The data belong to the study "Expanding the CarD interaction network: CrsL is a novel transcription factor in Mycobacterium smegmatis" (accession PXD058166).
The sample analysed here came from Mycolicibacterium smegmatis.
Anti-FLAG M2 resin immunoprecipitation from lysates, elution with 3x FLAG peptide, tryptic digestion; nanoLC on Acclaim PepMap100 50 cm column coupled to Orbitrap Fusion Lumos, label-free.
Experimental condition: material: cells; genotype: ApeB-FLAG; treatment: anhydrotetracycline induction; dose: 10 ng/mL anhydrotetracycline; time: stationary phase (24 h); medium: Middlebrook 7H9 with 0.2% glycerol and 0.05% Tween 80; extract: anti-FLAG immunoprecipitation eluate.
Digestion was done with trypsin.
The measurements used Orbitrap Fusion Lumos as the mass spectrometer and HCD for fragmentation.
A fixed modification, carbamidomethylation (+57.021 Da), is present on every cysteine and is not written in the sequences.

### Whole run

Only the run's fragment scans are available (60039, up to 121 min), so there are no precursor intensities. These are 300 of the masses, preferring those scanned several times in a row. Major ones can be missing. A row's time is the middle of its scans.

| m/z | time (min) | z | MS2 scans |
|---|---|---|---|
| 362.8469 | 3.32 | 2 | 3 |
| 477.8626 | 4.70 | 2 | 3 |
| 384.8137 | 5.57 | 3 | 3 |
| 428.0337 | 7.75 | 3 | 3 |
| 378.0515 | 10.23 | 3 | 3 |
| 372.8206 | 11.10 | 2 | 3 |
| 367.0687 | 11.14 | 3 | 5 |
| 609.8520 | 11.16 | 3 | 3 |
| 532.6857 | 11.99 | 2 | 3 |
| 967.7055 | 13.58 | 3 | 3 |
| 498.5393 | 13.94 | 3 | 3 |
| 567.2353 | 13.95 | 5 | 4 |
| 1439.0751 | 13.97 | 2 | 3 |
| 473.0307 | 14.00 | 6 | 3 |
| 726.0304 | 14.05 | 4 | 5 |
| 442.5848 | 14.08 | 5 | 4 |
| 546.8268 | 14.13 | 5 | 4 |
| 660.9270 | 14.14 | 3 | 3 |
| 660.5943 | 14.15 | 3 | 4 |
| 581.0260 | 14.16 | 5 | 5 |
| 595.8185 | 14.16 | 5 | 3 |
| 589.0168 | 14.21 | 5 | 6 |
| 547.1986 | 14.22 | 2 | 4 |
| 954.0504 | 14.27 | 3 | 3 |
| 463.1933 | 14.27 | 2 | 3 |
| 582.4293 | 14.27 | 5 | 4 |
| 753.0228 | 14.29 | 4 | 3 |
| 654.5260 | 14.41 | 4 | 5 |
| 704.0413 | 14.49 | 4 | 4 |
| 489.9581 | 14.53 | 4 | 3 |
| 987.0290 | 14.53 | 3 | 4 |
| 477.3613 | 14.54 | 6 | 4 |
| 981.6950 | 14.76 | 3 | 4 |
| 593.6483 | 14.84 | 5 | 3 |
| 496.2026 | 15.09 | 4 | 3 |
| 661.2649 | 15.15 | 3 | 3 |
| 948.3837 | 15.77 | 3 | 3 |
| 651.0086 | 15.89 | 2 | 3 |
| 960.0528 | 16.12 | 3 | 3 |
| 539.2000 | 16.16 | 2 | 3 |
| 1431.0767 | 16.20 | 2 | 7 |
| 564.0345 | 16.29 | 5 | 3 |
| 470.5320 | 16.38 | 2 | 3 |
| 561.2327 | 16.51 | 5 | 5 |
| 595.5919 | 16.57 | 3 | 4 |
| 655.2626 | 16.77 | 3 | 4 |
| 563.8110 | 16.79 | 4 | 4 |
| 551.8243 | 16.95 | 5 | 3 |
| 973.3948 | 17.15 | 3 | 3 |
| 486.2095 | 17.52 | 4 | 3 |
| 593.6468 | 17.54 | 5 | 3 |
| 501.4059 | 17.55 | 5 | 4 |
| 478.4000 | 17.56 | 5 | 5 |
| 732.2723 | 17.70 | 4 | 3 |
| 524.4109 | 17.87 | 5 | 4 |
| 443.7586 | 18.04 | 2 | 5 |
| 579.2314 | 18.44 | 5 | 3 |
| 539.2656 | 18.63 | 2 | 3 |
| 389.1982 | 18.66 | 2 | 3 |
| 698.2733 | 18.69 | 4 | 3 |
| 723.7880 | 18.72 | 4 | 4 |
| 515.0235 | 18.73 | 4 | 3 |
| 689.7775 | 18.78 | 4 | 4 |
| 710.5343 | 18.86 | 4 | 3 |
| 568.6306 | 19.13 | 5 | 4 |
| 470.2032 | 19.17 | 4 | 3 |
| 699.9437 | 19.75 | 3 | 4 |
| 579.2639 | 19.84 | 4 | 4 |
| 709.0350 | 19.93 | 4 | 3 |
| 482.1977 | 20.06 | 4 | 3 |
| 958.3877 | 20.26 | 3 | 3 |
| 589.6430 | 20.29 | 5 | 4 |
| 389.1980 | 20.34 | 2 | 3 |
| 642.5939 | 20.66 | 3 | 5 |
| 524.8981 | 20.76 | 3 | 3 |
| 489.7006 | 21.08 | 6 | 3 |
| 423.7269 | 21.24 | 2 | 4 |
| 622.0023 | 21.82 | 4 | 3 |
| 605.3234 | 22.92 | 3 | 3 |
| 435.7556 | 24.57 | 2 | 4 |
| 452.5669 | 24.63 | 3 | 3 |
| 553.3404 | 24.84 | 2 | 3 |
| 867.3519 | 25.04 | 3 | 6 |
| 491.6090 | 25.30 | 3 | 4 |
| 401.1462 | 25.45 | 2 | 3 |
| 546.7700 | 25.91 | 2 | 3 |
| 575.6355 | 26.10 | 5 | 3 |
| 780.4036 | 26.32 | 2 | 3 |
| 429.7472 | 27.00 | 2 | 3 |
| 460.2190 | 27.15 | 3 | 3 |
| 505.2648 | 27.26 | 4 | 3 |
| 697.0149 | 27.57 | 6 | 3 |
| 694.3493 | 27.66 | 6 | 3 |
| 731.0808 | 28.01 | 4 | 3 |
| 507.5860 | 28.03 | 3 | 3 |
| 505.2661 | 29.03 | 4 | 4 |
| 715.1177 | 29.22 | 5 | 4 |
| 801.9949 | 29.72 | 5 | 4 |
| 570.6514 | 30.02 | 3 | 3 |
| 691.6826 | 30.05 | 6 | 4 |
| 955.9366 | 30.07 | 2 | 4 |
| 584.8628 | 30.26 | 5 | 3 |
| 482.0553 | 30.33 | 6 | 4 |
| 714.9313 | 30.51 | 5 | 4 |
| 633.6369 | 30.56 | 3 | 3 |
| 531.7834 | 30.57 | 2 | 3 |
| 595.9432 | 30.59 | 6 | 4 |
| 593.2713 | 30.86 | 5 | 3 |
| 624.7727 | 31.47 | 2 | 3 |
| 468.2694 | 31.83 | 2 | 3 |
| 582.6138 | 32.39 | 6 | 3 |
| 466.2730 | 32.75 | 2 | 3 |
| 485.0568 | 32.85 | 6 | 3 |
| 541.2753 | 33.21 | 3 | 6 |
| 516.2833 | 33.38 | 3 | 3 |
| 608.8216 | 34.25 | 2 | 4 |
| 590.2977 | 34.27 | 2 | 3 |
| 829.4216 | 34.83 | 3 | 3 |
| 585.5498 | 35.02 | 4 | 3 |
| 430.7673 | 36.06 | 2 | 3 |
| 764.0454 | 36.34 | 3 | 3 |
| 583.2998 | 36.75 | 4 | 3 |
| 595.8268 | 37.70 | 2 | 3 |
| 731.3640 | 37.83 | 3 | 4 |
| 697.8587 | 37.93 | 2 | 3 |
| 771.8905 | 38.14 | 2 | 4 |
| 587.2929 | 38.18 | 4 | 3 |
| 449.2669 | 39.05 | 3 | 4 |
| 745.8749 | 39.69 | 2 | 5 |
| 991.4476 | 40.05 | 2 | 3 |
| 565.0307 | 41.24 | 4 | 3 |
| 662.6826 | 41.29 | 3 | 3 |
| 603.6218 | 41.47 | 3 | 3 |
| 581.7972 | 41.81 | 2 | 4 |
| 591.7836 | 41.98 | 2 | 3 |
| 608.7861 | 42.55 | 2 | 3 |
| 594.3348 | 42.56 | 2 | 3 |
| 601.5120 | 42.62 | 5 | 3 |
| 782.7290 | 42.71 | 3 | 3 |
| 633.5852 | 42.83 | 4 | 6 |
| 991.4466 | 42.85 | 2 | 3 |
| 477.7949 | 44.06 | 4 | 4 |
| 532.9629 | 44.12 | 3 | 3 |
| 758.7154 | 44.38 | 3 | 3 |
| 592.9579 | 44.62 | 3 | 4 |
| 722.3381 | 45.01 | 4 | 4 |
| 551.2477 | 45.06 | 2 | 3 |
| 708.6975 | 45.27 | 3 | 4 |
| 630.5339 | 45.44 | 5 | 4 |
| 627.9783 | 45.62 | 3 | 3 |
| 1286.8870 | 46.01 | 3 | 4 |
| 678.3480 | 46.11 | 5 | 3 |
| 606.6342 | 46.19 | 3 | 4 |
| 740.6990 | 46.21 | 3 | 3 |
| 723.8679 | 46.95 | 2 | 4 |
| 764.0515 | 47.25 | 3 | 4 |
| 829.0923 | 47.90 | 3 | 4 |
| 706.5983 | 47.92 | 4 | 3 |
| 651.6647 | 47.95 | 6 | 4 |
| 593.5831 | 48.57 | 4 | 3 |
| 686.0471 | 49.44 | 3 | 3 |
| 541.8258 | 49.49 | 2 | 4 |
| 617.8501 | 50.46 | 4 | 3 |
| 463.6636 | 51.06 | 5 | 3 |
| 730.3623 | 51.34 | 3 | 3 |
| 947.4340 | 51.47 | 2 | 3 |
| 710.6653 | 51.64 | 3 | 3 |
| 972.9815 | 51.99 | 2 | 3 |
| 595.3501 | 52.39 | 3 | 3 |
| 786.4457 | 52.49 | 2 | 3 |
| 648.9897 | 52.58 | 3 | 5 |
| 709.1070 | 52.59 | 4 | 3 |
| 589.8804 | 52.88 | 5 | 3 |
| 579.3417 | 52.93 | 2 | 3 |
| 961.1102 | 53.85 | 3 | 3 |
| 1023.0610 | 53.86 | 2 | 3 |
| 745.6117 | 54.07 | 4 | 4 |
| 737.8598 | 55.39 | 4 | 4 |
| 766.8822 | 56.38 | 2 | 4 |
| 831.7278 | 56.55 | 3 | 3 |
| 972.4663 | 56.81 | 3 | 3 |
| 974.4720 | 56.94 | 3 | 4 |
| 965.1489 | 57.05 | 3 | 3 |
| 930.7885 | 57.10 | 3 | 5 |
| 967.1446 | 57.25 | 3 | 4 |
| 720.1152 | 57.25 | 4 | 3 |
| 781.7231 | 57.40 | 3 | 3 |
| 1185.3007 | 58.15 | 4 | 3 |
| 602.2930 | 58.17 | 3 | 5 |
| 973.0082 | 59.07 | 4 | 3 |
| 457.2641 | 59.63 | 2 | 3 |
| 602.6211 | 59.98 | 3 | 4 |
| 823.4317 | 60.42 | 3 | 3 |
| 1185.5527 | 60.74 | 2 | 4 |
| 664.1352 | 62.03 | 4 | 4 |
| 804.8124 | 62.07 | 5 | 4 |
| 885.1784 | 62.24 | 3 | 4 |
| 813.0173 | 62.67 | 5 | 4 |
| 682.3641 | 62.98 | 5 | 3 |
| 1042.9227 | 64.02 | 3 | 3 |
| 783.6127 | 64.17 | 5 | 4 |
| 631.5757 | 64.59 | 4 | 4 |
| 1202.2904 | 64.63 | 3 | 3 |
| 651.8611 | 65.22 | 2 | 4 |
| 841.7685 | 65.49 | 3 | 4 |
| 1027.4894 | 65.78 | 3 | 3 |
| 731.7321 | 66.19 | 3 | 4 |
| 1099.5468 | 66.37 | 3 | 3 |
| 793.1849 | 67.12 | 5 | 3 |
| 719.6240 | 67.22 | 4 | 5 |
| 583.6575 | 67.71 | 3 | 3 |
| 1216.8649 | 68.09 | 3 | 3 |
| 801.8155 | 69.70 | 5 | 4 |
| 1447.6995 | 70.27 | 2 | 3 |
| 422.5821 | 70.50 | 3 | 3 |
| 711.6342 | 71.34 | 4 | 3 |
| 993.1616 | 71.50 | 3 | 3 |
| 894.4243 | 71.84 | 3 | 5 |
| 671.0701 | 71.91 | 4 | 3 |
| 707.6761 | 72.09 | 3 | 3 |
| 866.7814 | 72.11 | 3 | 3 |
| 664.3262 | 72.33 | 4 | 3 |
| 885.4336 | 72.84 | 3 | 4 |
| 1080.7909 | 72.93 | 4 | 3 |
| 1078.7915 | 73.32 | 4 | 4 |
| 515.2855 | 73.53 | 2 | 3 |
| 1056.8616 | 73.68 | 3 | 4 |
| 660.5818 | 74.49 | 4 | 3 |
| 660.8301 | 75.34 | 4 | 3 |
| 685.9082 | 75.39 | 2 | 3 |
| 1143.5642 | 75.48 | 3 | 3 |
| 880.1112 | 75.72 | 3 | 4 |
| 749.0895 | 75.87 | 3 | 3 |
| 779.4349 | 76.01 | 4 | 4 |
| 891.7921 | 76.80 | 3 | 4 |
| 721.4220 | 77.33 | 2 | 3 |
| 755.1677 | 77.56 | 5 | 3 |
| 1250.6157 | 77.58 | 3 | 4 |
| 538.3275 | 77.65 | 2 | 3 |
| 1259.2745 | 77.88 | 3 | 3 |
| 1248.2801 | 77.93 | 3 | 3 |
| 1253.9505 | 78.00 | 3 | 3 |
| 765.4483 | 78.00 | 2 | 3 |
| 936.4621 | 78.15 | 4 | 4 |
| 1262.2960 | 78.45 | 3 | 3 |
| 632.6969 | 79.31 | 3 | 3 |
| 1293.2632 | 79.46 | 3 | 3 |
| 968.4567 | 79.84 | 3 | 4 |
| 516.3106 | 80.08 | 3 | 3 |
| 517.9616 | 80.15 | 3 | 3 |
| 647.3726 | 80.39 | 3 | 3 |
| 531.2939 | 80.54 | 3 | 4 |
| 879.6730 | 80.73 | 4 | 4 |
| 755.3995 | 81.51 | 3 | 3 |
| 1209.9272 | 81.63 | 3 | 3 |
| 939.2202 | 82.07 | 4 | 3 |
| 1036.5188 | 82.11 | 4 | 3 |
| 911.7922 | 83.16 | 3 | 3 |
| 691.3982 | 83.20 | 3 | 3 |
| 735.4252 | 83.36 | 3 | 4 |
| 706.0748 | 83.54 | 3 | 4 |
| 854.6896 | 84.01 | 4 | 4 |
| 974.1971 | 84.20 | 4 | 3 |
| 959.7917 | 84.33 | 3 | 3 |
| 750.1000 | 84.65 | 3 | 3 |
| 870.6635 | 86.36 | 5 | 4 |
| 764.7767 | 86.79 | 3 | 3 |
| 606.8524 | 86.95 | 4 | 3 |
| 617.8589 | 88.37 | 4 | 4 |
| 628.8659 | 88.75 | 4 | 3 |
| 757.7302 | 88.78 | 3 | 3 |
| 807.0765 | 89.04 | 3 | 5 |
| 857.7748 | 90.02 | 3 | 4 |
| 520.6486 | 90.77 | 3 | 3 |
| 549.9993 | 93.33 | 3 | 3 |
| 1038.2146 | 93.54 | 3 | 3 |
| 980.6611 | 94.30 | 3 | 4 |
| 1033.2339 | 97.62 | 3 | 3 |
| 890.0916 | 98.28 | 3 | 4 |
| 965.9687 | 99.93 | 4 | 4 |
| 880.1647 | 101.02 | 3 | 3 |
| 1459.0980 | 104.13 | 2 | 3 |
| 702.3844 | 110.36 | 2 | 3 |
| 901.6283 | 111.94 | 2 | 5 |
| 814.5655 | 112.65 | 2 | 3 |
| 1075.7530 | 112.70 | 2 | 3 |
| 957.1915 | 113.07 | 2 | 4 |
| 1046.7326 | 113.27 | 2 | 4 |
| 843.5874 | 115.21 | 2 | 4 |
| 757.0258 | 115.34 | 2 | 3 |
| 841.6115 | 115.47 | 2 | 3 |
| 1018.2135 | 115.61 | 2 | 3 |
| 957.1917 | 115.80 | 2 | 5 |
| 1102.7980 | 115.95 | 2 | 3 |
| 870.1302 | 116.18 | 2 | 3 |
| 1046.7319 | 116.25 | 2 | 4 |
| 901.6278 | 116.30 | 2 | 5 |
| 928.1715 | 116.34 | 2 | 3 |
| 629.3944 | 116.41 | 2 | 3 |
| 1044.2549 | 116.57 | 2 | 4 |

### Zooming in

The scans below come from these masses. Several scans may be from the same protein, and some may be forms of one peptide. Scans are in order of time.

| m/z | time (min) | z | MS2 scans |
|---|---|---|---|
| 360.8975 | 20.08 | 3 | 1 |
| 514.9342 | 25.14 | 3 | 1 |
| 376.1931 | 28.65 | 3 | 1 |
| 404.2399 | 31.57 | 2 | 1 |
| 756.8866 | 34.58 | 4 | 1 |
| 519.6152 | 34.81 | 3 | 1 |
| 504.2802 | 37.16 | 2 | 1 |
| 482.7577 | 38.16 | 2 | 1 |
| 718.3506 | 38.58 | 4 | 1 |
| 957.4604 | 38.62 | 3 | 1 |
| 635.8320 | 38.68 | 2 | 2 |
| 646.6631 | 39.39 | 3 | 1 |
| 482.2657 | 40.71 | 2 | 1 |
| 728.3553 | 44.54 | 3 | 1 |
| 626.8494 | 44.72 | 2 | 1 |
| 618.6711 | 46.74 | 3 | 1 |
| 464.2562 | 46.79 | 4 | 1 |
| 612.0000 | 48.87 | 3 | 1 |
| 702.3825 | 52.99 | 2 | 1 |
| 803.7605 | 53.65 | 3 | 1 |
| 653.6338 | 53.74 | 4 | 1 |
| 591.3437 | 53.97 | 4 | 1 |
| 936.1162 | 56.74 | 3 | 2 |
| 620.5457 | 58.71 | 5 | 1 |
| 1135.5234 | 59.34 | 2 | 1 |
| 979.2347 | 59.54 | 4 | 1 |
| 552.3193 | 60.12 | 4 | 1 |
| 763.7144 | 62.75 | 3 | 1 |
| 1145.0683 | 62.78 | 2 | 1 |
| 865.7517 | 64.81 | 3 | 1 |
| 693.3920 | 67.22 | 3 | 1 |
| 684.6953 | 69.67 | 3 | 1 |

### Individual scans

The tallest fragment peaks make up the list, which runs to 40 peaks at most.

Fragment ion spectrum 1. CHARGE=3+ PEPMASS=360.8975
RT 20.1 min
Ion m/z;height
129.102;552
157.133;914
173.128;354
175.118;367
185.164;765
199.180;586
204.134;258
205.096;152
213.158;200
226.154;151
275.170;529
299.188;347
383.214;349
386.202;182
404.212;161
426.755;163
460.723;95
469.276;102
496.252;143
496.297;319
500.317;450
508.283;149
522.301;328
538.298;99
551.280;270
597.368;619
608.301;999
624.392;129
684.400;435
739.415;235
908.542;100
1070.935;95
Match: ALIVSPPKAGK
ID confidence: secure, 99%
From: Transcription termination factor Rho (rho, I7G6F1)
Explained peaks: 129.102 (y1-H2O), 157.133 (a2), 204.134 (y2), 275.170 (y3), 299.188 (y6 2+), 500.317 (y5), 597.368 (y6), 684.400 (y7)

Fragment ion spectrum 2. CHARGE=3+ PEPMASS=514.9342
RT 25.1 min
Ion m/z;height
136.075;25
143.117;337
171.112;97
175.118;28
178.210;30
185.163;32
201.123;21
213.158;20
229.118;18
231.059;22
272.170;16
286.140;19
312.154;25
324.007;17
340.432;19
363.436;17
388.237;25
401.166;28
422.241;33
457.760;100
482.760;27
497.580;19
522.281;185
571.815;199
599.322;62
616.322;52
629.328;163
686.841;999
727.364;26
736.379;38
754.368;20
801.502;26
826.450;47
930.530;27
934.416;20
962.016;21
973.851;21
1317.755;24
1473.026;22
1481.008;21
Match: AVDDVEAGGLVEGRR
ID confidence: secure, 99%
From: Alpha/beta hydrolase family protein (MSMEI_1530, I7FGM4)
Explained peaks: 143.117 (a2), 171.112 (b2), 175.118 (y1), 185.163 (int LV-CO), 201.123 (int VE-CO), 213.158 (int LV), 229.118 (int VE), 231.059 (int DD), 286.140 (b3), 388.237 (y3), 401.166 (b4), 422.241 (y8 2+), 457.760 (y9 2+), 522.281 (y10 2+), 571.815 (y11 2+), 599.322 (y5-NH3), 629.328 (y12 2+), 686.841 (y13 2+), 727.364 (y14-H2O 2+), 736.379 (y14 2+), 826.450 (y8-NH3)

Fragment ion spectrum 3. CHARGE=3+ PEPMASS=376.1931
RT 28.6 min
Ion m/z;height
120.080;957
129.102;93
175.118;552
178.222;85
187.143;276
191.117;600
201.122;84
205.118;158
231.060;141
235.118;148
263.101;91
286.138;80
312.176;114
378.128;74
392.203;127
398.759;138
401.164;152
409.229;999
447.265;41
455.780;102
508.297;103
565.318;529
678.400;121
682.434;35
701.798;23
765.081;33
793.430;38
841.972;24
Match: AFDDLGVPHR
ID confidence: secure, 99%
From: DoxX-like family protein (MSMEI_3075, I7GAL3)
Explained peaks: 120.080 (immonium F), 175.118 (y1), 191.117 (a2), 205.118 (y3 2+), 231.060 (int DD), 235.118 (int PH), 263.101 (int FD), 286.138 (int DLG), 312.176 (y2), 378.128 (int FDD), 392.203 (y3-NH3), 401.164 (int DDLG), 409.229 (y3), 508.297 (y4), 565.318 (y5), 678.400 (y6), 793.430 (y7)

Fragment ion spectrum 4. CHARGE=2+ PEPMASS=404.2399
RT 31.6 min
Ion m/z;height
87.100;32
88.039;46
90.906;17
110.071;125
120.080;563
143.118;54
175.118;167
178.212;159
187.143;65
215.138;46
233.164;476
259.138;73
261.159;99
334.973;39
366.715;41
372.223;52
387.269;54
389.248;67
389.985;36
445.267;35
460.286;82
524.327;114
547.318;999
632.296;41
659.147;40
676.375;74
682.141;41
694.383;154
Match: LFSALTR
ID confidence: probable, 90%
From: Alpha/beta hydrolase family protein (MSMEI_1530, I7FGM4)
Explained peaks: 120.080 (immonium F), 175.118 (y1), 187.143 (int LT-CO), 215.138 (int LT), 233.164 (a2), 259.138 (y2-NH3), 261.159 (b2), 372.223 (y3-NH3), 389.248 (y3), 460.286 (y4), 547.318 (y5), 676.375 (y6-H2O), 694.383 (y6)

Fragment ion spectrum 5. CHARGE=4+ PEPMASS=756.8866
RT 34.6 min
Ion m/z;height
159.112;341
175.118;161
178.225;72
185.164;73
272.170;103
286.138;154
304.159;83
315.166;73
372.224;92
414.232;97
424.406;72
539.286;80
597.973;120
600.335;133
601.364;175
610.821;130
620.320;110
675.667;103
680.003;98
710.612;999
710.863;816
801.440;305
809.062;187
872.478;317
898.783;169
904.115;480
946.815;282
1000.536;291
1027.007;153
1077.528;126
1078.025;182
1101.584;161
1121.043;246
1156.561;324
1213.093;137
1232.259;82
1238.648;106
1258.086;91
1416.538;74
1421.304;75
Match: SVKGEVIASTFDRPPSDHTQAAELAIER
ID confidence: secure, 99%
From: Transcription termination factor Rho (rho, I7G6F1)
Explained peaks: 159.112 (a2), 175.118 (y1), 286.138 (int GEV), 304.159 (y2), 315.166 (int KGE), 372.224 (b4), 414.232 (int VKGE), 600.335 (b6), 601.364 (y5), 610.821 (y11-H2O 2+), 675.667 (b19 3+), 801.440 (y7), 809.062 (y22 3+), 872.478 (y8), 904.115 (y25 3+), 946.815 (y26 3+), 1000.536 (y9), 1027.007 (y18 2+), 1077.528 (y19 2+), 1078.025 (y19 2+ isotope), 1101.584 (y10), 1121.043 (y20 2+), 1156.561 (y21 2+), 1213.093 (y22 2+), 1238.648 (y11)

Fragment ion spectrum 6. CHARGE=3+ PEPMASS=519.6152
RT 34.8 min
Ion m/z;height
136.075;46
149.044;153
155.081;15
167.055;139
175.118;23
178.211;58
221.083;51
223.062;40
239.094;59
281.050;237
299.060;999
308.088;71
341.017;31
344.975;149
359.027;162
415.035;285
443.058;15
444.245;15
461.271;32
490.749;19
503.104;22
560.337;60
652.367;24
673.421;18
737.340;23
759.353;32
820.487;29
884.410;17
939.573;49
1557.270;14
Match: TKTNYEFLVQVSK
ID confidence: probable, 90%
From: Transcription termination factor Rho (rho, I7G6F1)
Explained peaks: 136.075 (immonium Y), 444.245 (y4-NH3), 461.271 (y4), 560.337 (y5), 673.421 (y6), 737.340 (b6), 820.487 (y7), 884.410 (b7)

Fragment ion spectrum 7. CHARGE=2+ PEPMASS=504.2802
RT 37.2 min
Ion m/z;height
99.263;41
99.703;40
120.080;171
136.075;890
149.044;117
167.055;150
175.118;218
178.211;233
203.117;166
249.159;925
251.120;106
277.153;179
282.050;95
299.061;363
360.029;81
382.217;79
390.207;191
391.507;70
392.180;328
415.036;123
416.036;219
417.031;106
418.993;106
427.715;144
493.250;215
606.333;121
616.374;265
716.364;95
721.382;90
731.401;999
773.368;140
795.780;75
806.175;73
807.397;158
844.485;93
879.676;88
Match: YLDIITNR
ID confidence: secure, 99%
From: Secreted protein (MSMEI_0214, I7F4Z8)
Explained peaks: 136.075 (immonium Y), 175.118 (y1), 249.159 (a2), 277.153 (b2), 390.207 (y3), 392.180 (b3), 616.374 (y5), 731.401 (y6), 844.485 (y7)

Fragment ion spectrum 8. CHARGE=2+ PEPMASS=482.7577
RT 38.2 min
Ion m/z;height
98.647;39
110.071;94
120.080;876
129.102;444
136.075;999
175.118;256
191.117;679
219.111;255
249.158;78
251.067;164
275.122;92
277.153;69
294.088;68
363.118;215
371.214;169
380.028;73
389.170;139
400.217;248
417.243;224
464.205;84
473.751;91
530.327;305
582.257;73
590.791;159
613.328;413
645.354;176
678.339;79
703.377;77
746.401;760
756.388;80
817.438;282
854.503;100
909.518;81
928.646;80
Match: FATDLLER
ID confidence: secure, 99%
From: DNA polymerase III subunit gamma/tau (dnaX, I7GFL4)
Explained peaks: 120.080 (immonium F), 175.118 (y1), 191.117 (a2), 219.111 (b2), 400.217 (y3-NH3), 417.243 (y3), 473.751 (parent-H2O 2+), 530.327 (y4), 645.354 (y5), 746.401 (y6), 817.438 (y7)

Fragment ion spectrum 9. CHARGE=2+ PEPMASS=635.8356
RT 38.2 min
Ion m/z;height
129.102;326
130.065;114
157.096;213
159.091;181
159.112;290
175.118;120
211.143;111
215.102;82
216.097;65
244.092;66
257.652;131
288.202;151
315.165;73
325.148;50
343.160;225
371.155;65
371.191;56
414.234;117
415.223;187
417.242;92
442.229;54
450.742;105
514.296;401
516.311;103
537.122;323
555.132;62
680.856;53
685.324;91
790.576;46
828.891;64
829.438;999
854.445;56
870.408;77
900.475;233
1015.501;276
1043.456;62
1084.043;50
Match: GVVDAPTDVLER
ID confidence: secure, 99%
From: DNA polymerase III subunit gamma/tau (dnaX, I7GFL4)
Explained peaks: 129.102 (a2), 157.096 (b2), 175.118 (y1), 215.102 (int VD), 371.191 (b4), 414.234 (a5), 415.223 (y7 2+), 417.242 (y3), 442.229 (b5), 450.742 (y8 2+), 516.311 (y4), 829.438 (y7), 900.475 (y8), 1015.501 (y9)

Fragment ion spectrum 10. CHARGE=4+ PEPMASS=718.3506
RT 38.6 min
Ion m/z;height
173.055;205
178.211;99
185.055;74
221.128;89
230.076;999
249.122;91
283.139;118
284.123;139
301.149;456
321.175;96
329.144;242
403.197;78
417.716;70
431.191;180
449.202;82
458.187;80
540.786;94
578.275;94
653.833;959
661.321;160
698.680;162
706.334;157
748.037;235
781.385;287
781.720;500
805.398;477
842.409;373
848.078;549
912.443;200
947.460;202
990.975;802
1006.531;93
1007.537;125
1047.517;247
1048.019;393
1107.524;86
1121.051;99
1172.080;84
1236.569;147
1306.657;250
Match: DGGVEATFISADGTKDPEFVKQAGESSK
ID confidence: secure, 99%
From: Extracellular ligand-binding receptor (MSMEI_3164, I7G1I1)
Explained peaks: 173.055 (b2), 221.128 (int TF-CO), 230.076 (b3), 249.122 (int TF), 301.149 (a4), 321.175 (y3), 329.144 (b4), 417.716 (y8 2+), 449.202 (int EATF), 458.187 (b5), 540.786 (y10 2+), 578.275 (y6), 653.833 (y12 2+), 698.680 (y20 3+), 706.334 (y7), 781.385 (y22 3+), 781.720 (y22 3+ isotope), 848.078 (y24 3+), 947.460 (y18 2+), 990.975 (y19 2+), 1047.517 (y20 2+), 1048.019 (y20 2+ isotope), 1121.051 (y21 2+), 1306.657 (y12)

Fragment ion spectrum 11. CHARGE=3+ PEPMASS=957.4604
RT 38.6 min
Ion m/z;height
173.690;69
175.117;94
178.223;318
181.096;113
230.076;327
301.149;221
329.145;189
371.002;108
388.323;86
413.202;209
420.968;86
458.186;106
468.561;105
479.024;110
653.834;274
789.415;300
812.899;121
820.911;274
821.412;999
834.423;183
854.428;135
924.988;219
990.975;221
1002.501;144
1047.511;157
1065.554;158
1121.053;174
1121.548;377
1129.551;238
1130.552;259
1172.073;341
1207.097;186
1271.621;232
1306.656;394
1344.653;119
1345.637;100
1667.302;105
The same neutral mass as scan 10, in a different charge state and at about the same time. The peaks in common include that scan's b3, b4, b5, y12, y12 2+, y19 2+, y20 2+ and y21 2+.
Match: DGGVEATFISADGTKDPEFVKQAGESSK
ID confidence: probable, 90%
From: Extracellular ligand-binding receptor (MSMEI_3164, I7G1I1)
Explained peaks: 230.076 (b3), 301.149 (a4), 329.145 (b4), 458.186 (b5), 653.834 (y12 2+), 834.423 (y8), 854.428 (y16 2+), 990.975 (y19 2+), 1047.511 (y20 2+), 1121.053 (y21 2+), 1121.548 (y21 2+ isotope), 1207.097 (y23 2+), 1271.621 (y24 2+), 1306.656 (y12)

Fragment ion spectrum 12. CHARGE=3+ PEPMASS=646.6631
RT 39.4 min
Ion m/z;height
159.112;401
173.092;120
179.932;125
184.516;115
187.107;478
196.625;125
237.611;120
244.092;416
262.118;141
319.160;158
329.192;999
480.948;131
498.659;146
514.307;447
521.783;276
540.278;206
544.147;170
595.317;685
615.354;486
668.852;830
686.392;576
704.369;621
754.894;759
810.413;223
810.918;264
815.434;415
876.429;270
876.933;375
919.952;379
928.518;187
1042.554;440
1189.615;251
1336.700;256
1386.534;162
Match: VSDQTAFFNLEATGKPGR
ID confidence: secure, 99%
From: Phosphate import ATP-binding protein PstB (pstB, A0R4C0)
Explained peaks: 159.112 (a2), 173.092 (int TA), 187.107 (b2), 244.092 (int DQ), 262.118 (int FN), 329.192 (y3), 514.307 (y5), 521.783 (y10 2+), 595.317 (y11 2+), 615.354 (y6), 668.852 (y12 2+), 686.392 (y7), 704.369 (y13 2+), 754.894 (y14 2+), 810.413 (y15-NH3 2+), 810.918 (y15-NH3 2+ isotope), 815.434 (y8), 876.429 (y16 2+), 876.933 (y16 2+ isotope), 919.952 (y17 2+), 928.518 (y9), 1042.554 (y10), 1336.700 (y12)

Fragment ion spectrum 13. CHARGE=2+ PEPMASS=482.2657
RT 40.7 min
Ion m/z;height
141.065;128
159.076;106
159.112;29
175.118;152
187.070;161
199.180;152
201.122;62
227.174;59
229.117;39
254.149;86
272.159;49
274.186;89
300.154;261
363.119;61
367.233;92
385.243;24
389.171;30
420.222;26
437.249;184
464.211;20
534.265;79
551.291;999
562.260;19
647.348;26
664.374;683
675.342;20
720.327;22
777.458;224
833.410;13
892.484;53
Match: ADLLNYVR
ID confidence: secure, 99%
From: Extracellular ligand-binding receptor (MSMEI_3164, I7G1I1)
Explained peaks: 159.076 (a2), 175.118 (y1), 187.070 (b2), 199.180 (int LL-CO), 201.122 (int DL-CO), 227.174 (int LL), 229.117 (int DL), 272.159 (a3), 274.186 (y2), 300.154 (b3), 420.222 (y3-NH3), 437.249 (y3), 534.265 (y4-NH3), 551.291 (y4), 647.348 (y5-NH3), 664.374 (y5), 777.458 (y6), 892.484 (y7)

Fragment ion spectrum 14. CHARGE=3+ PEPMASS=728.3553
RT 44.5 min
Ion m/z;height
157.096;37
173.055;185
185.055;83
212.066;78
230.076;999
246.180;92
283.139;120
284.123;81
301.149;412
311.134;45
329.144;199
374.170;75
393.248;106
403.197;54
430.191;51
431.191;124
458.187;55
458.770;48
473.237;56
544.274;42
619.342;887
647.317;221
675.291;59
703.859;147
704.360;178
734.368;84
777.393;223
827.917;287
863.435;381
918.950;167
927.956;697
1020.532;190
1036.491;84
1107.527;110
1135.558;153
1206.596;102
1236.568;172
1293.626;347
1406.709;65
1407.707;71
Compared with scan 11, the neutral mass is about 687.32 Da lighter. Recurring here: scan 11's b3, b4 and b5. Moved by the same mass, divided by the ion's charge: scan 11's y12 to 619.342 (y5 here), y19 2+ to 647.317 (y12 2+ here), y20 2+ to 703.859 (y13 2+ here), y21 2+ to 777.393 (y14 2+ here), y23 2+ to 863.435 (y16 2+ here).
Match: DGGVEATFISADGTKDPEFVK
ID confidence: secure, 99%
From: Extracellular ligand-binding receptor (MSMEI_3164, I7G1I1)
Explained peaks: 157.096 (int GV), 173.055 (b2), 212.066 (b3-H2O), 230.076 (b3), 246.180 (y2), 301.149 (a4), 311.134 (b4-H2O), 329.144 (b4), 374.170 (int PEF), 393.248 (y3), 430.191 (a5), 458.187 (b5), 473.237 (int PEFV), 619.342 (y5), 647.317 (y12 2+), 703.859 (y13 2+), 704.360 (y13 2+ isotope), 734.368 (y6), 777.393 (y14 2+), 827.917 (y15 2+), 863.435 (y16 2+), 918.950 (y17-H2O 2+), 927.956 (y17 2+), 1020.532 (y9), 1135.558 (y10), 1206.596 (y11), 1293.626 (y12), 1406.709 (y13), 1407.707 (y13 isotope)

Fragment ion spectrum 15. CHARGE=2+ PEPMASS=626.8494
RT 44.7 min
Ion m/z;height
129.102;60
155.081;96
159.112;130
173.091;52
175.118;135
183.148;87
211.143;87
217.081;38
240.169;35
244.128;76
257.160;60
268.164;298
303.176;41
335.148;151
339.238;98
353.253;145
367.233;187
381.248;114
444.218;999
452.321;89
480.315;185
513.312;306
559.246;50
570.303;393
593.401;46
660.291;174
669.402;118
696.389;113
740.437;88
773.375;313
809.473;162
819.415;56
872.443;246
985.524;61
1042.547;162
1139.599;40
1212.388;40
Match: IPGLVLTDPGDR
ID confidence: secure, 99%
From: Alpha/beta hydrolase family protein (MSMEI_1530, I7FGM4)
Explained peaks: 155.081 (int PG), 175.118 (y1), 183.148 (a2), 211.143 (b2), 217.081 (int TD), 240.169 (a3), 268.164 (b3), 353.253 (a4), 367.233 (int PGLV), 381.248 (b4), 444.218 (y4), 452.321 (a5), 480.315 (b5), 559.246 (y5), 570.303 (y11 2+), 593.401 (b6), 660.291 (y6), 773.375 (y7), 809.473 (b8), 872.443 (y8), 985.524 (y9), 1042.547 (y10), 1139.599 (y11)

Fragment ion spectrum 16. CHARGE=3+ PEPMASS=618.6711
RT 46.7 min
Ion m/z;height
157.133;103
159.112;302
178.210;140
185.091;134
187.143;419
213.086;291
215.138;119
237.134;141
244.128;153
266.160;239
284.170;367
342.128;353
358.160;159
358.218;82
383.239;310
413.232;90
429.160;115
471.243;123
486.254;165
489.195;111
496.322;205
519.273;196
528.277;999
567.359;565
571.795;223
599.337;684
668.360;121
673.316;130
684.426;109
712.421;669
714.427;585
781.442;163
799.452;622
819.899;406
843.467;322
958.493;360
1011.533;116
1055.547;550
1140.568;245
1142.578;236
Match: KDELLLSPDEFAIVHK
ID confidence: secure, 99%
From: Transcription termination factor Rho (rho, I7G6F1)
Explained peaks: 185.091 (int SP), 213.086 (int PD), 237.134 (int VH), 244.128 (b2), 266.160 (y2-H2O), 284.170 (y2), 342.128 (int PDE), 358.160 (int DEL), 383.239 (y3), 413.232 (y7-H2O 2+), 429.160 (int SPDE), 471.243 (int DELL), 486.254 (b4), 489.195 (int PDEF), 496.322 (y4), 519.273 (y9-H2O 2+), 528.277 (y9 2+), 567.359 (y5), 571.795 (y10 2+), 599.337 (b5), 673.316 (int PDEFAI), 684.426 (a6), 712.421 (b6), 714.427 (y6), 781.442 (b7-H2O), 799.452 (b7), 843.467 (y7), 958.493 (y8), 1011.533 (b9), 1055.547 (y9), 1140.568 (b10), 1142.578 (y10)

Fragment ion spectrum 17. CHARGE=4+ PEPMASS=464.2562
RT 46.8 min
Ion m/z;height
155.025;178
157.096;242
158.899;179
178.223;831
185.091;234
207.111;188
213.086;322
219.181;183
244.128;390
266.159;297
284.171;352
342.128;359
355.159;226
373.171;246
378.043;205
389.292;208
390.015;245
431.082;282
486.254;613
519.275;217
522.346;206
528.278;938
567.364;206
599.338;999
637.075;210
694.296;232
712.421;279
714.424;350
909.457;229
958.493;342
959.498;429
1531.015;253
The same neutral mass as scan 16, in a different charge state and at about the same time. Shared peaks include scan 16's b4, b5, b6, y2, y5, y6, y8 and y9 2+.
Match: KDELLLSPDEFAIVHK
ID confidence: secure, 99%
From: Transcription termination factor Rho (rho, I7G6F1)
Explained peaks: 157.096 (int SP-CO), 185.091 (int SP), 213.086 (int PD), 244.128 (b2), 266.159 (y2-H2O), 284.171 (y2), 342.128 (int PDE), 355.159 (b3-H2O), 373.171 (b3), 486.254 (b4), 519.275 (y9-H2O 2+), 528.278 (y9 2+), 567.364 (y5), 599.338 (b5), 712.421 (b6), 714.424 (y6), 958.493 (y8)

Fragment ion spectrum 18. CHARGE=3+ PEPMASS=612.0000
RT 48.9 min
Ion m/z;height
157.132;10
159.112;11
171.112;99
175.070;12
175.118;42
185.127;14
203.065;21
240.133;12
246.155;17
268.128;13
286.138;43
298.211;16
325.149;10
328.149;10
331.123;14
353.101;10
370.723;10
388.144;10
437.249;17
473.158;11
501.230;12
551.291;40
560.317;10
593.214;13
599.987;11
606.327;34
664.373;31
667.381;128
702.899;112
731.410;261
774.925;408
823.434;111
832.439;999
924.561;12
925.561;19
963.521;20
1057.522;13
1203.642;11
Compared with scan 13, this peptide measures about 870.46 Da heavier. The peaks in common include scan 13's y1, y3, y4 and y5. Shifted by that mass: scan 13's b2 to 1057.522 (b11 here).
Match: GIDSGAITRADLLNYVR
ID confidence: secure, 99%
From: Extracellular ligand-binding receptor (MSMEI_3164, I7G1I1)
Explained peaks: 157.132 (int AI-CO), 171.112 (b2), 175.070 (int DS-CO), 175.118 (y1), 185.127 (int AI), 203.065 (int DS), 268.128 (b3-H2O), 286.138 (b3), 331.123 (int DSGA), 437.249 (y3), 501.230 (b6), 551.291 (y4), 560.317 (y9 2+), 664.373 (y5), 667.381 (y11 2+), 702.899 (y12 2+), 731.410 (y13 2+), 774.925 (y14 2+), 823.434 (y15-H2O 2+), 832.439 (y15 2+), 963.521 (y8), 1057.522 (b11), 1203.642 (y10-NH3)

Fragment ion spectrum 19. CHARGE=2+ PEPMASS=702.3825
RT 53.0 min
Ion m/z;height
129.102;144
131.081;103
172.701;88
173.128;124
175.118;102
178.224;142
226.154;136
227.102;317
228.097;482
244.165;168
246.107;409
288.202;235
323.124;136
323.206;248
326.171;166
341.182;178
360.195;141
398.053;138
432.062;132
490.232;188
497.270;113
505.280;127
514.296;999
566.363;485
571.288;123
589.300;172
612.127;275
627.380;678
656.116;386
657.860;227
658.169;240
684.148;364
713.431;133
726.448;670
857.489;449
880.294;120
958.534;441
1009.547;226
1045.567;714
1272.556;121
Match: SASLSTMVLPELR
ID confidence: secure, 99%
From: Transcription termination factor Rho (rho, I7G6F1)
Explained peaks: 131.081 (a2), 175.118 (y1), 227.102 (int PE), 228.097 (b3-H2O), 246.107 (b3), 288.202 (y2), 341.182 (b4-H2O), 497.270 (y4-NH3), 514.296 (y4), 627.380 (y5), 726.448 (y6), 857.489 (y7), 958.534 (y8), 1045.567 (y9)

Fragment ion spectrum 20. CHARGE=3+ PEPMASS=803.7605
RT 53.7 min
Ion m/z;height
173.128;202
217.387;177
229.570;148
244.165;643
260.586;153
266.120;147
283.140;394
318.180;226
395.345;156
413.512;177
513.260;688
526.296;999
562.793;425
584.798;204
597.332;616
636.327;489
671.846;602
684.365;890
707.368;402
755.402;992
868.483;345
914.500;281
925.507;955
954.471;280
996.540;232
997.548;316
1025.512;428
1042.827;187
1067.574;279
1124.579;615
Match: GLVGHGFGASAAVFAAAGLASAPNAPK
ID confidence: secure, 99%
From: Alpha/beta hydrolase family protein (MSMEI_1530, I7FGM4)
Explained peaks: 244.165 (y2), 283.140 (int APN), 318.180 (int AVF), 513.260 (b12 2+), 526.296 (y5), 562.793 (b13 2+), 597.332 (y6), 636.327 (b14 2+), 671.846 (b15 2+), 684.365 (y7), 707.368 (b16 2+), 755.402 (y8), 868.483 (y9), 925.507 (y10), 954.471 (b11), 996.540 (y11), 1025.512 (b12), 1067.574 (y12), 1124.579 (b13)

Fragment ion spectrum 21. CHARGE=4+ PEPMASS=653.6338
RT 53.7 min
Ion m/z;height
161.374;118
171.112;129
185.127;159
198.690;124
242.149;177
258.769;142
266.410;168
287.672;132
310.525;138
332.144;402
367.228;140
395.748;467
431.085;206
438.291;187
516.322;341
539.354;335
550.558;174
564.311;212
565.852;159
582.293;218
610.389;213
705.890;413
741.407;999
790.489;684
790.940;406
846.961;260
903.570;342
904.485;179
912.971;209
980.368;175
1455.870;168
Match: KIHGVLAAIQVADAAACALKAPPVVK
ID confidence: probable, 90%
From: DoxX-like family protein (MSMEI_3075, I7GAL3)
Explained peaks: 171.112 (int VA), 185.127 (int LA), 242.149 (int IQ), 395.748 (b8 2+), 516.322 (b10 2+), 539.354 (y5), 565.852 (b11 2+), 610.389 (y6), 705.890 (y14 2+), 741.407 (y15 2+), 790.489 (b8), 790.940 (y16 2+), 903.570 (b9)

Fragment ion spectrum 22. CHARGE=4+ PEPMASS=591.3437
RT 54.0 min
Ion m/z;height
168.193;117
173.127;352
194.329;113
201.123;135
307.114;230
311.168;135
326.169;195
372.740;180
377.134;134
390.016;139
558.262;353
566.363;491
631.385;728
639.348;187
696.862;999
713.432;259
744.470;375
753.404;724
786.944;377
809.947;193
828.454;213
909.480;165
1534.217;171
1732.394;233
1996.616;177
Match: RVLSGLDSHQAIDLLISQLRK
ID confidence: probable, 90%
From: Transcription termination factor Rho (rho, I7G6F1)
Explained peaks: 173.127 (int LS-CO), 201.123 (int LS), 372.740 (y6 2+), 631.385 (y5), 639.348 (b12 2+), 696.862 (b13 2+), 744.470 (y6), 753.404 (b14 2+), 809.947 (b15 2+), 828.454 (b8)

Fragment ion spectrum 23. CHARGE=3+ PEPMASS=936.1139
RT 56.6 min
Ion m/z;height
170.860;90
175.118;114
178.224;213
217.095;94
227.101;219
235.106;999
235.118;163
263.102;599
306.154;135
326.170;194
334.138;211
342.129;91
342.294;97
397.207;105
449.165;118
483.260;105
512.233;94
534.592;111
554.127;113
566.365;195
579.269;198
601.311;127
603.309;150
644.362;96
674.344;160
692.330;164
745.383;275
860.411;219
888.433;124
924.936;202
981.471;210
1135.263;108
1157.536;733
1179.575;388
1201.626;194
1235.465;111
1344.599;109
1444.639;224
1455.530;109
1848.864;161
Match: DFADPEVALPHAVTADPAEDAAALEDR
ID confidence: probable, 90%
From: Alpha/beta hydrolase family protein (MSMEI_1530, I7FGM4)
Explained peaks: 175.118 (y1), 227.101 (int PE), 235.106 (a2), 235.118 (int PH), 263.102 (b2), 306.154 (int PHA), 326.170 (int PEV), 334.138 (b3), 342.129 (int DPE), 397.207 (int PEVA), 449.165 (b4), 579.269 (y11 2+), 603.309 (y5), 674.344 (y6), 745.383 (y7), 860.411 (y8), 924.936 (y18 2+), 981.471 (y19 2+), 1157.536 (y11), 1179.575 (y23 2+), 1444.639 (y14), 1848.864 (y18)

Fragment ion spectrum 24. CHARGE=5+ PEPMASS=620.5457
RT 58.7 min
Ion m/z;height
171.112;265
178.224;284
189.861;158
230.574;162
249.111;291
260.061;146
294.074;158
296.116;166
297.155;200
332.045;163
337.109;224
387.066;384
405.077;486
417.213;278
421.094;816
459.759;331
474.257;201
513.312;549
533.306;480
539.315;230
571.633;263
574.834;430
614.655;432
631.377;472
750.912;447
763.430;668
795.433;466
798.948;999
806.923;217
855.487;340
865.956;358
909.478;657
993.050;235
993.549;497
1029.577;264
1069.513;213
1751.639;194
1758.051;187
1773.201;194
Match: AHDKPVNAIPAAGFLATYLALTLRHPQGR
ID confidence: probable, 90%
From: DoxX-like family protein (MSMEI_3075, I7GAL3)
Explained peaks: 297.155 (int PAAG), 417.213 (b8 2+), 474.257 (y8-NH3 2+), 539.315 (y9 2+), 574.834 (y10 2+), 631.377 (y11 2+), 763.430 (y13 2+), 798.948 (y14 2+), 855.487 (y15 2+), 993.050 (y18 2+), 993.549 (y18 2+ isotope)

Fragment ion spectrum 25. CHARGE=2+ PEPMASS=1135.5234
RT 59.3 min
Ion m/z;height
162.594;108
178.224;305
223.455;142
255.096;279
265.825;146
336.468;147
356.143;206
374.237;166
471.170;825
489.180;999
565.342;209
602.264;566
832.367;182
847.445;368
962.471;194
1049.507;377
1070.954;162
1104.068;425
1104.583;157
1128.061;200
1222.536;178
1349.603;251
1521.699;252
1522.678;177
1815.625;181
Match: [Acetyl]-TETDLFTADNASDTGDLSGAVK
ID confidence: probable, 90%
From: Transcription termination factor Rho (rho, I7G6F1)
Explained peaks: 255.096 (b2-H2O), 356.143 (b3-H2O), 374.237 (y4), 471.170 (b4-H2O), 489.180 (b4), 602.264 (b5), 832.367 (b7-H2O), 847.445 (y9), 962.471 (y10), 1049.507 (y11), 1349.603 (y14), 1521.699 (y16)

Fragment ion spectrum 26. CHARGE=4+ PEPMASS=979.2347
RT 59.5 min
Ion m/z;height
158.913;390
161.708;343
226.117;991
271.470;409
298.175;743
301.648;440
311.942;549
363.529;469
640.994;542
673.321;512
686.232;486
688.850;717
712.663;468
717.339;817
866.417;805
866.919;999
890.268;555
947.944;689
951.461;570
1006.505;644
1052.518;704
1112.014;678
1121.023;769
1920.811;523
Match: GVNHVLRDDPTDNIANYSTSAPLSPQVTDAIAEFASK
ID confidence: uncertain, 60%
From: Secreted protein (MSMEI_0214, I7F4Z8), if the peptide is right
Explained peaks: 226.117 (int PQ), 298.175 (int PLS), 688.850 (y13 2+), 717.339 (b13 2+), 866.417 (b16 2+), 866.919 (b16 2+ isotope), 947.944 (b17 2+), 951.461 (y9), 1006.505 (b9), 1052.518 (y10), 1112.014 (b21-H2O 2+), 1121.023 (b21 2+)

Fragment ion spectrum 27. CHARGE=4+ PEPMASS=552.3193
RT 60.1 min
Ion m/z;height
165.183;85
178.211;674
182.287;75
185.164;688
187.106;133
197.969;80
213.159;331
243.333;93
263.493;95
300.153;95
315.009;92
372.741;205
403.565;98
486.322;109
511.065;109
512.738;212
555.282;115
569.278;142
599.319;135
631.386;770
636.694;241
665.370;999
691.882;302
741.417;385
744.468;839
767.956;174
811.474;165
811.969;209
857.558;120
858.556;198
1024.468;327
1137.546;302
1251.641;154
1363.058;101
Relative to scan 22, the neutral mass is about 156.10 Da lighter. Recurring here: that scan's y5, y6 and y6 2+.
Match: VLSGLDSHQAIDLLISQLRK
ID confidence: probable, 90%
From: Transcription termination factor Rho (rho, I7G6F1)
Explained peaks: 185.164 (a2), 213.159 (b2), 300.153 (int AID), 372.741 (y6 2+), 631.386 (y5), 665.370 (y18 3+), 744.468 (y6), 767.956 (y13 2+), 811.474 (y14 2+), 811.969 (y14 2+ isotope), 857.558 (y7)

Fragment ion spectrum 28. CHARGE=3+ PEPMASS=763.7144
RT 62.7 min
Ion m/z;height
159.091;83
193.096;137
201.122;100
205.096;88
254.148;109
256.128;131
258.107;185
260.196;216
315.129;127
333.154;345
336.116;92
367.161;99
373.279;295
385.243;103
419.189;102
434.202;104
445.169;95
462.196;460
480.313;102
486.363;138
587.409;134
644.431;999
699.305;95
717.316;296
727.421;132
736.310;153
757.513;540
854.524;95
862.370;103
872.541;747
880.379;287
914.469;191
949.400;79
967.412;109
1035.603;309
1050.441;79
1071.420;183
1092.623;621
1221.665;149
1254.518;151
Match: FGQEPGTYSTEGYDLGTILLK
ID confidence: secure, 99%
From: Extracellular ligand-binding receptor (MSMEI_3164, I7G1I1)
Explained peaks: 205.096 (b2), 256.128 (int PGT), 258.107 (int QE), 260.196 (y2), 315.129 (int GQE), 333.154 (b3), 336.116 (int GYD), 373.279 (y3), 385.243 (int LGTI), 419.189 (int PGTY), 434.202 (a4), 445.169 (b4-NH3), 462.196 (b4), 486.363 (y4), 587.409 (y5), 644.431 (y6), 699.305 (b7-H2O), 717.316 (b7), 757.513 (y7), 854.524 (y8-H2O), 862.370 (b8-H2O), 872.541 (y8), 880.379 (b8), 914.469 (y17 2+), 949.400 (b9-H2O), 967.412 (b9), 1035.603 (y9), 1050.441 (b10-H2O), 1092.623 (y10), 1221.665 (y11), 1254.518 (b12)

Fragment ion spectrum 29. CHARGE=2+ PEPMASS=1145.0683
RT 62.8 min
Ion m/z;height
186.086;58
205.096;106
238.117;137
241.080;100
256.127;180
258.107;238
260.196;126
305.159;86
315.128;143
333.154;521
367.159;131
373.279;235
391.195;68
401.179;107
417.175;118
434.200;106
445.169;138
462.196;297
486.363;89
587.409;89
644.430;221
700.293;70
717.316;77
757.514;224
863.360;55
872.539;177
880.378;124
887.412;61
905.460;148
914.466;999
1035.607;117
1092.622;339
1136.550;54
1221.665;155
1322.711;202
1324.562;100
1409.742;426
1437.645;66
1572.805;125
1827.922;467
Same neutral mass as scan 28, at another charge and at about the same time. Shared peaks include scan 28's y5, y6, y7, y8, y9, y10, y11 and y17 2+.
Match: FGQEPGTYSTEGYDLGTILLK
ID confidence: secure, 99%
From: Extracellular ligand-binding receptor (MSMEI_3164, I7G1I1)
Explained peaks: 186.086 (int GQ), 205.096 (b2), 238.117 (int PGT-H2O), 256.127 (int PGT), 258.107 (int QE), 260.196 (y2), 305.159 (a3), 315.128 (int GQE), 333.154 (b3), 373.279 (y3), 434.200 (a4), 445.169 (b4-NH3), 462.196 (b4), 486.363 (y4), 587.409 (y5), 644.430 (y6), 700.293 (b7-NH3), 717.316 (b7), 757.514 (y7), 863.360 (b8-NH3), 872.539 (y8), 880.378 (b8), 905.460 (y17-H2O 2+), 914.466 (y17 2+), 1035.607 (y9), 1092.622 (y10), 1136.550 (parent-NH3 2+), 1221.665 (y11), 1322.711 (y12), 1409.742 (y13), 1572.805 (y14), 1827.922 (y17)

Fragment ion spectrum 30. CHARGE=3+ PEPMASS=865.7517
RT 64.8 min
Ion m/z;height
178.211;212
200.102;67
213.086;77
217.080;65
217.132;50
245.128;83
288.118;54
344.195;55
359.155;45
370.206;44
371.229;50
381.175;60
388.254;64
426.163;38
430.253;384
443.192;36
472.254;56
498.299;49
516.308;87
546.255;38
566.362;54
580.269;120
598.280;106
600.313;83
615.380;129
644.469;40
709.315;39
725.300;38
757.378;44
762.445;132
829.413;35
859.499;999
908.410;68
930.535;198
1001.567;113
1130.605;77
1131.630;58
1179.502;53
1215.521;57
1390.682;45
Match: GAAPDSVFYSGYYSEAAPFVQQLK
ID confidence: secure, 99%
From: Extracellular ligand-binding receptor (MSMEI_3164, I7G1I1)
Explained peaks: 200.102 (b3), 213.086 (int PD), 217.080 (int SE), 217.132 (int PF-CO), 245.128 (int PF), 288.118 (int SEA), 344.195 (int PFV), 359.155 (int SEAA), 370.206 (int QQL), 371.229 (y3-NH3), 388.254 (y3), 430.253 (y7 2+), 472.254 (int PFVQ), 498.299 (y4-H2O), 516.308 (y4), 546.255 (int PDSVF), 580.269 (b7-H2O), 598.280 (b7), 600.313 (int PFVQQ), 615.380 (y5), 709.315 (int PDSVFY), 762.445 (y6), 859.499 (y7), 908.410 (b9), 930.535 (y8), 1001.567 (y9), 1130.605 (y10), 1215.521 (b12)

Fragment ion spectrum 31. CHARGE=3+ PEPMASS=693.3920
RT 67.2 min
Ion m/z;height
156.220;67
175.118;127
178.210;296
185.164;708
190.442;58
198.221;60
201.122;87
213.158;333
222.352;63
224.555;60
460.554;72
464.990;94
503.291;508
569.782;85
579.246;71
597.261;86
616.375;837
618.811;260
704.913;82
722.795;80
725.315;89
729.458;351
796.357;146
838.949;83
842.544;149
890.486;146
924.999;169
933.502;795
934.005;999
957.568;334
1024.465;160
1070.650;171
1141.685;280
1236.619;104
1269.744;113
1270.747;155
Relative to scan 27, this peptide measures about 128.09 Da lighter. The peaks in common include that scan's b2. Moved by the same mass: scan 27's y5 to 503.291 (y4 here), y6 to 616.375 (y5 here), y7 to 729.458 (y6 here).
Match: VLSGLDSHQAIDLLISQLR
ID confidence: secure, 99%
From: Transcription termination factor Rho (rho, I7G6F1)
Explained peaks: 175.118 (y1), 185.164 (a2), 201.122 (int LS), 213.158 (b2), 503.291 (y4), 616.375 (y5), 618.811 (b12 2+), 729.458 (y6), 842.544 (y7), 933.502 (y17 2+), 934.005 (y17 2+ isotope), 957.568 (y8), 1070.650 (y9), 1141.685 (y10), 1236.619 (b12), 1269.744 (y11), 1270.747 (y11 isotope)

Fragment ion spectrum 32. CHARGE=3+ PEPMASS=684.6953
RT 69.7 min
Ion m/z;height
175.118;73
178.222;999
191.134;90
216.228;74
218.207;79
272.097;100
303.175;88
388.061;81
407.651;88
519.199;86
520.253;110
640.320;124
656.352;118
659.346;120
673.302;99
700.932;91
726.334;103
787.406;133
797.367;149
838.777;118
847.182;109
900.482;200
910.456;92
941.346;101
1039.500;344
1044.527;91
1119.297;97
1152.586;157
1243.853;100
Match: RDPEEVALELLQNELGAR
ID confidence: secure, 99%
From: DNA polymerase III subunit gamma/tau (dnaX, I7GFL4)
Explained peaks: 175.118 (y1), 303.175 (y3), 520.253 (b9 2+), 659.346 (y6), 726.334 (b6), 787.406 (y7), 797.367 (b7), 900.482 (y8), 910.456 (b8), 1039.500 (b9), 1152.586 (b10)

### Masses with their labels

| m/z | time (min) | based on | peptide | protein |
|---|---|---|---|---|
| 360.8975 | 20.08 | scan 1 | ALIVSPPKAGK | rho |
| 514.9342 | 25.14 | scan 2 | AVDDVEAGGLVEGRR | Alpha/beta hydrolase family protein (I7FGM4) |
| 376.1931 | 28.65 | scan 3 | AFDDLGVPHR | DoxX-like family protein (I7GAL3) |
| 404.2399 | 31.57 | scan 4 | LFSALTR | Alpha/beta hydrolase family protein (I7FGM4) |
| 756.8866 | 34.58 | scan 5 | SVKGEVIASTFDRPPSDHTQAAELAIER | rho |
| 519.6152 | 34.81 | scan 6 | TKTNYEFLVQVSK | rho |
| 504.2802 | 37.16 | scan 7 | YLDIITNR | Secreted protein (I7F4Z8) |
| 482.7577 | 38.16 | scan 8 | FATDLLER | dnaX |
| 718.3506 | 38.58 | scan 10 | DGGVEATFISADGTKDPEFVKQAGESSK | Extracellular ligand-binding receptor (I7G1I1) |
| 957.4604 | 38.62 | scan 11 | DGGVEATFISADGTKDPEFVKQAGESSK | Extracellular ligand-binding receptor (I7G1I1) |
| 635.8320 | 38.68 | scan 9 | GVVDAPTDVLER | dnaX |
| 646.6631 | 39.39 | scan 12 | VSDQTAFFNLEATGKPGR | pstB |
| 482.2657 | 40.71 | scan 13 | ADLLNYVR | Extracellular ligand-binding receptor (I7G1I1) |
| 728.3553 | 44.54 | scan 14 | DGGVEATFISADGTKDPEFVK | Extracellular ligand-binding receptor (I7G1I1) |
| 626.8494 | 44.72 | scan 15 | IPGLVLTDPGDR | Alpha/beta hydrolase family protein (I7FGM4) |
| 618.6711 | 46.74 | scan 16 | KDELLLSPDEFAIVHK | rho |
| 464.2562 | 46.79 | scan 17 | KDELLLSPDEFAIVHK | rho |
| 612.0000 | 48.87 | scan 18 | GIDSGAITRADLLNYVR | Extracellular ligand-binding receptor (I7G1I1) |
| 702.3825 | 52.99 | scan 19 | SASLSTMVLPELR | rho |
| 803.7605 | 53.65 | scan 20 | GLVGHGFGASAAVFAAAGLASAPNAPK | Alpha/beta hydrolase family protein (I7FGM4) |
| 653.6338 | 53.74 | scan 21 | KIHGVLAAIQVADAAACALKAPPVVK | DoxX-like family protein (I7GAL3) |
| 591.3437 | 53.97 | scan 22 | RVLSGLDSHQAIDLLISQLRK | rho |
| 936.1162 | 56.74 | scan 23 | DFADPEVALPHAVTADPAEDAAALEDR | Alpha/beta hydrolase family protein (I7FGM4) |
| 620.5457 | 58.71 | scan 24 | AHDKPVNAIPAAGFLATYLALTLRHPQGR | DoxX-like family protein (I7GAL3) |
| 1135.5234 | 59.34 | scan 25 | [Acetyl]-TETDLFTADNASDTGDLSGAVK | rho |
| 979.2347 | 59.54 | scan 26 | GVNHVLRDDPTDNIANYSTSAPLSPQVTDAIAEFASK (uncertain) | Secreted protein (I7F4Z8), if the peptide is right |
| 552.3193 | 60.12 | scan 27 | VLSGLDSHQAIDLLISQLRK | rho |
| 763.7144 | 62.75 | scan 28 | FGQEPGTYSTEGYDLGTILLK | Extracellular ligand-binding receptor (I7G1I1) |
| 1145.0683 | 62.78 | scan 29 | FGQEPGTYSTEGYDLGTILLK | Extracellular ligand-binding receptor (I7G1I1) |
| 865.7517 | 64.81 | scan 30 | GAAPDSVFYSGYYSEAAPFVQQLK | Extracellular ligand-binding receptor (I7G1I1) |
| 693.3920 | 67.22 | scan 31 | VLSGLDSHQAIDLLISQLR | rho |
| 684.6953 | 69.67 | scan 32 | RDPEEVALELLQNELGAR | dnaX |

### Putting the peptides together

- Scans 1, 5, 6, 16, 17, 19, 22, 25, 27 and 31: 9 peptides of Transcription termination factor Rho (rho, I7G6F1). These scans cover residues 23-44, 53-65, 432-442, 480-507, 625-640 and 643-676 of its 685 residues.
- Scans 2, 4, 15, 20 and 23: 5 peptides of Alpha/beta hydrolase family protein (MSMEI_1530, I7FGM4). These scans cover residues 7-13, 117-143, 166-177, 198-212 and 250-276 of its 283 residues.
- Scans 3, 21 and 24: 3 peptides of DoxX-like family protein (MSMEI_3075, I7GAL3). These scans cover residues 5-40 and 87-115 of its 115 residues.
- Scans 8, 9 and 32: 3 peptides of DNA polymerase III subunit gamma/tau (dnaX, I7GFL4). These scans cover residues 285-292, 309-320 and 644-661 of its 665 residues.
- Scans 10, 11, 13, 14, 18, 28, 29 and 30: 6 peptides of Extracellular ligand-binding receptor (MSMEI_3164, I7G1I1). These scans cover residues 262-313 and 336-373 of its 403 residues.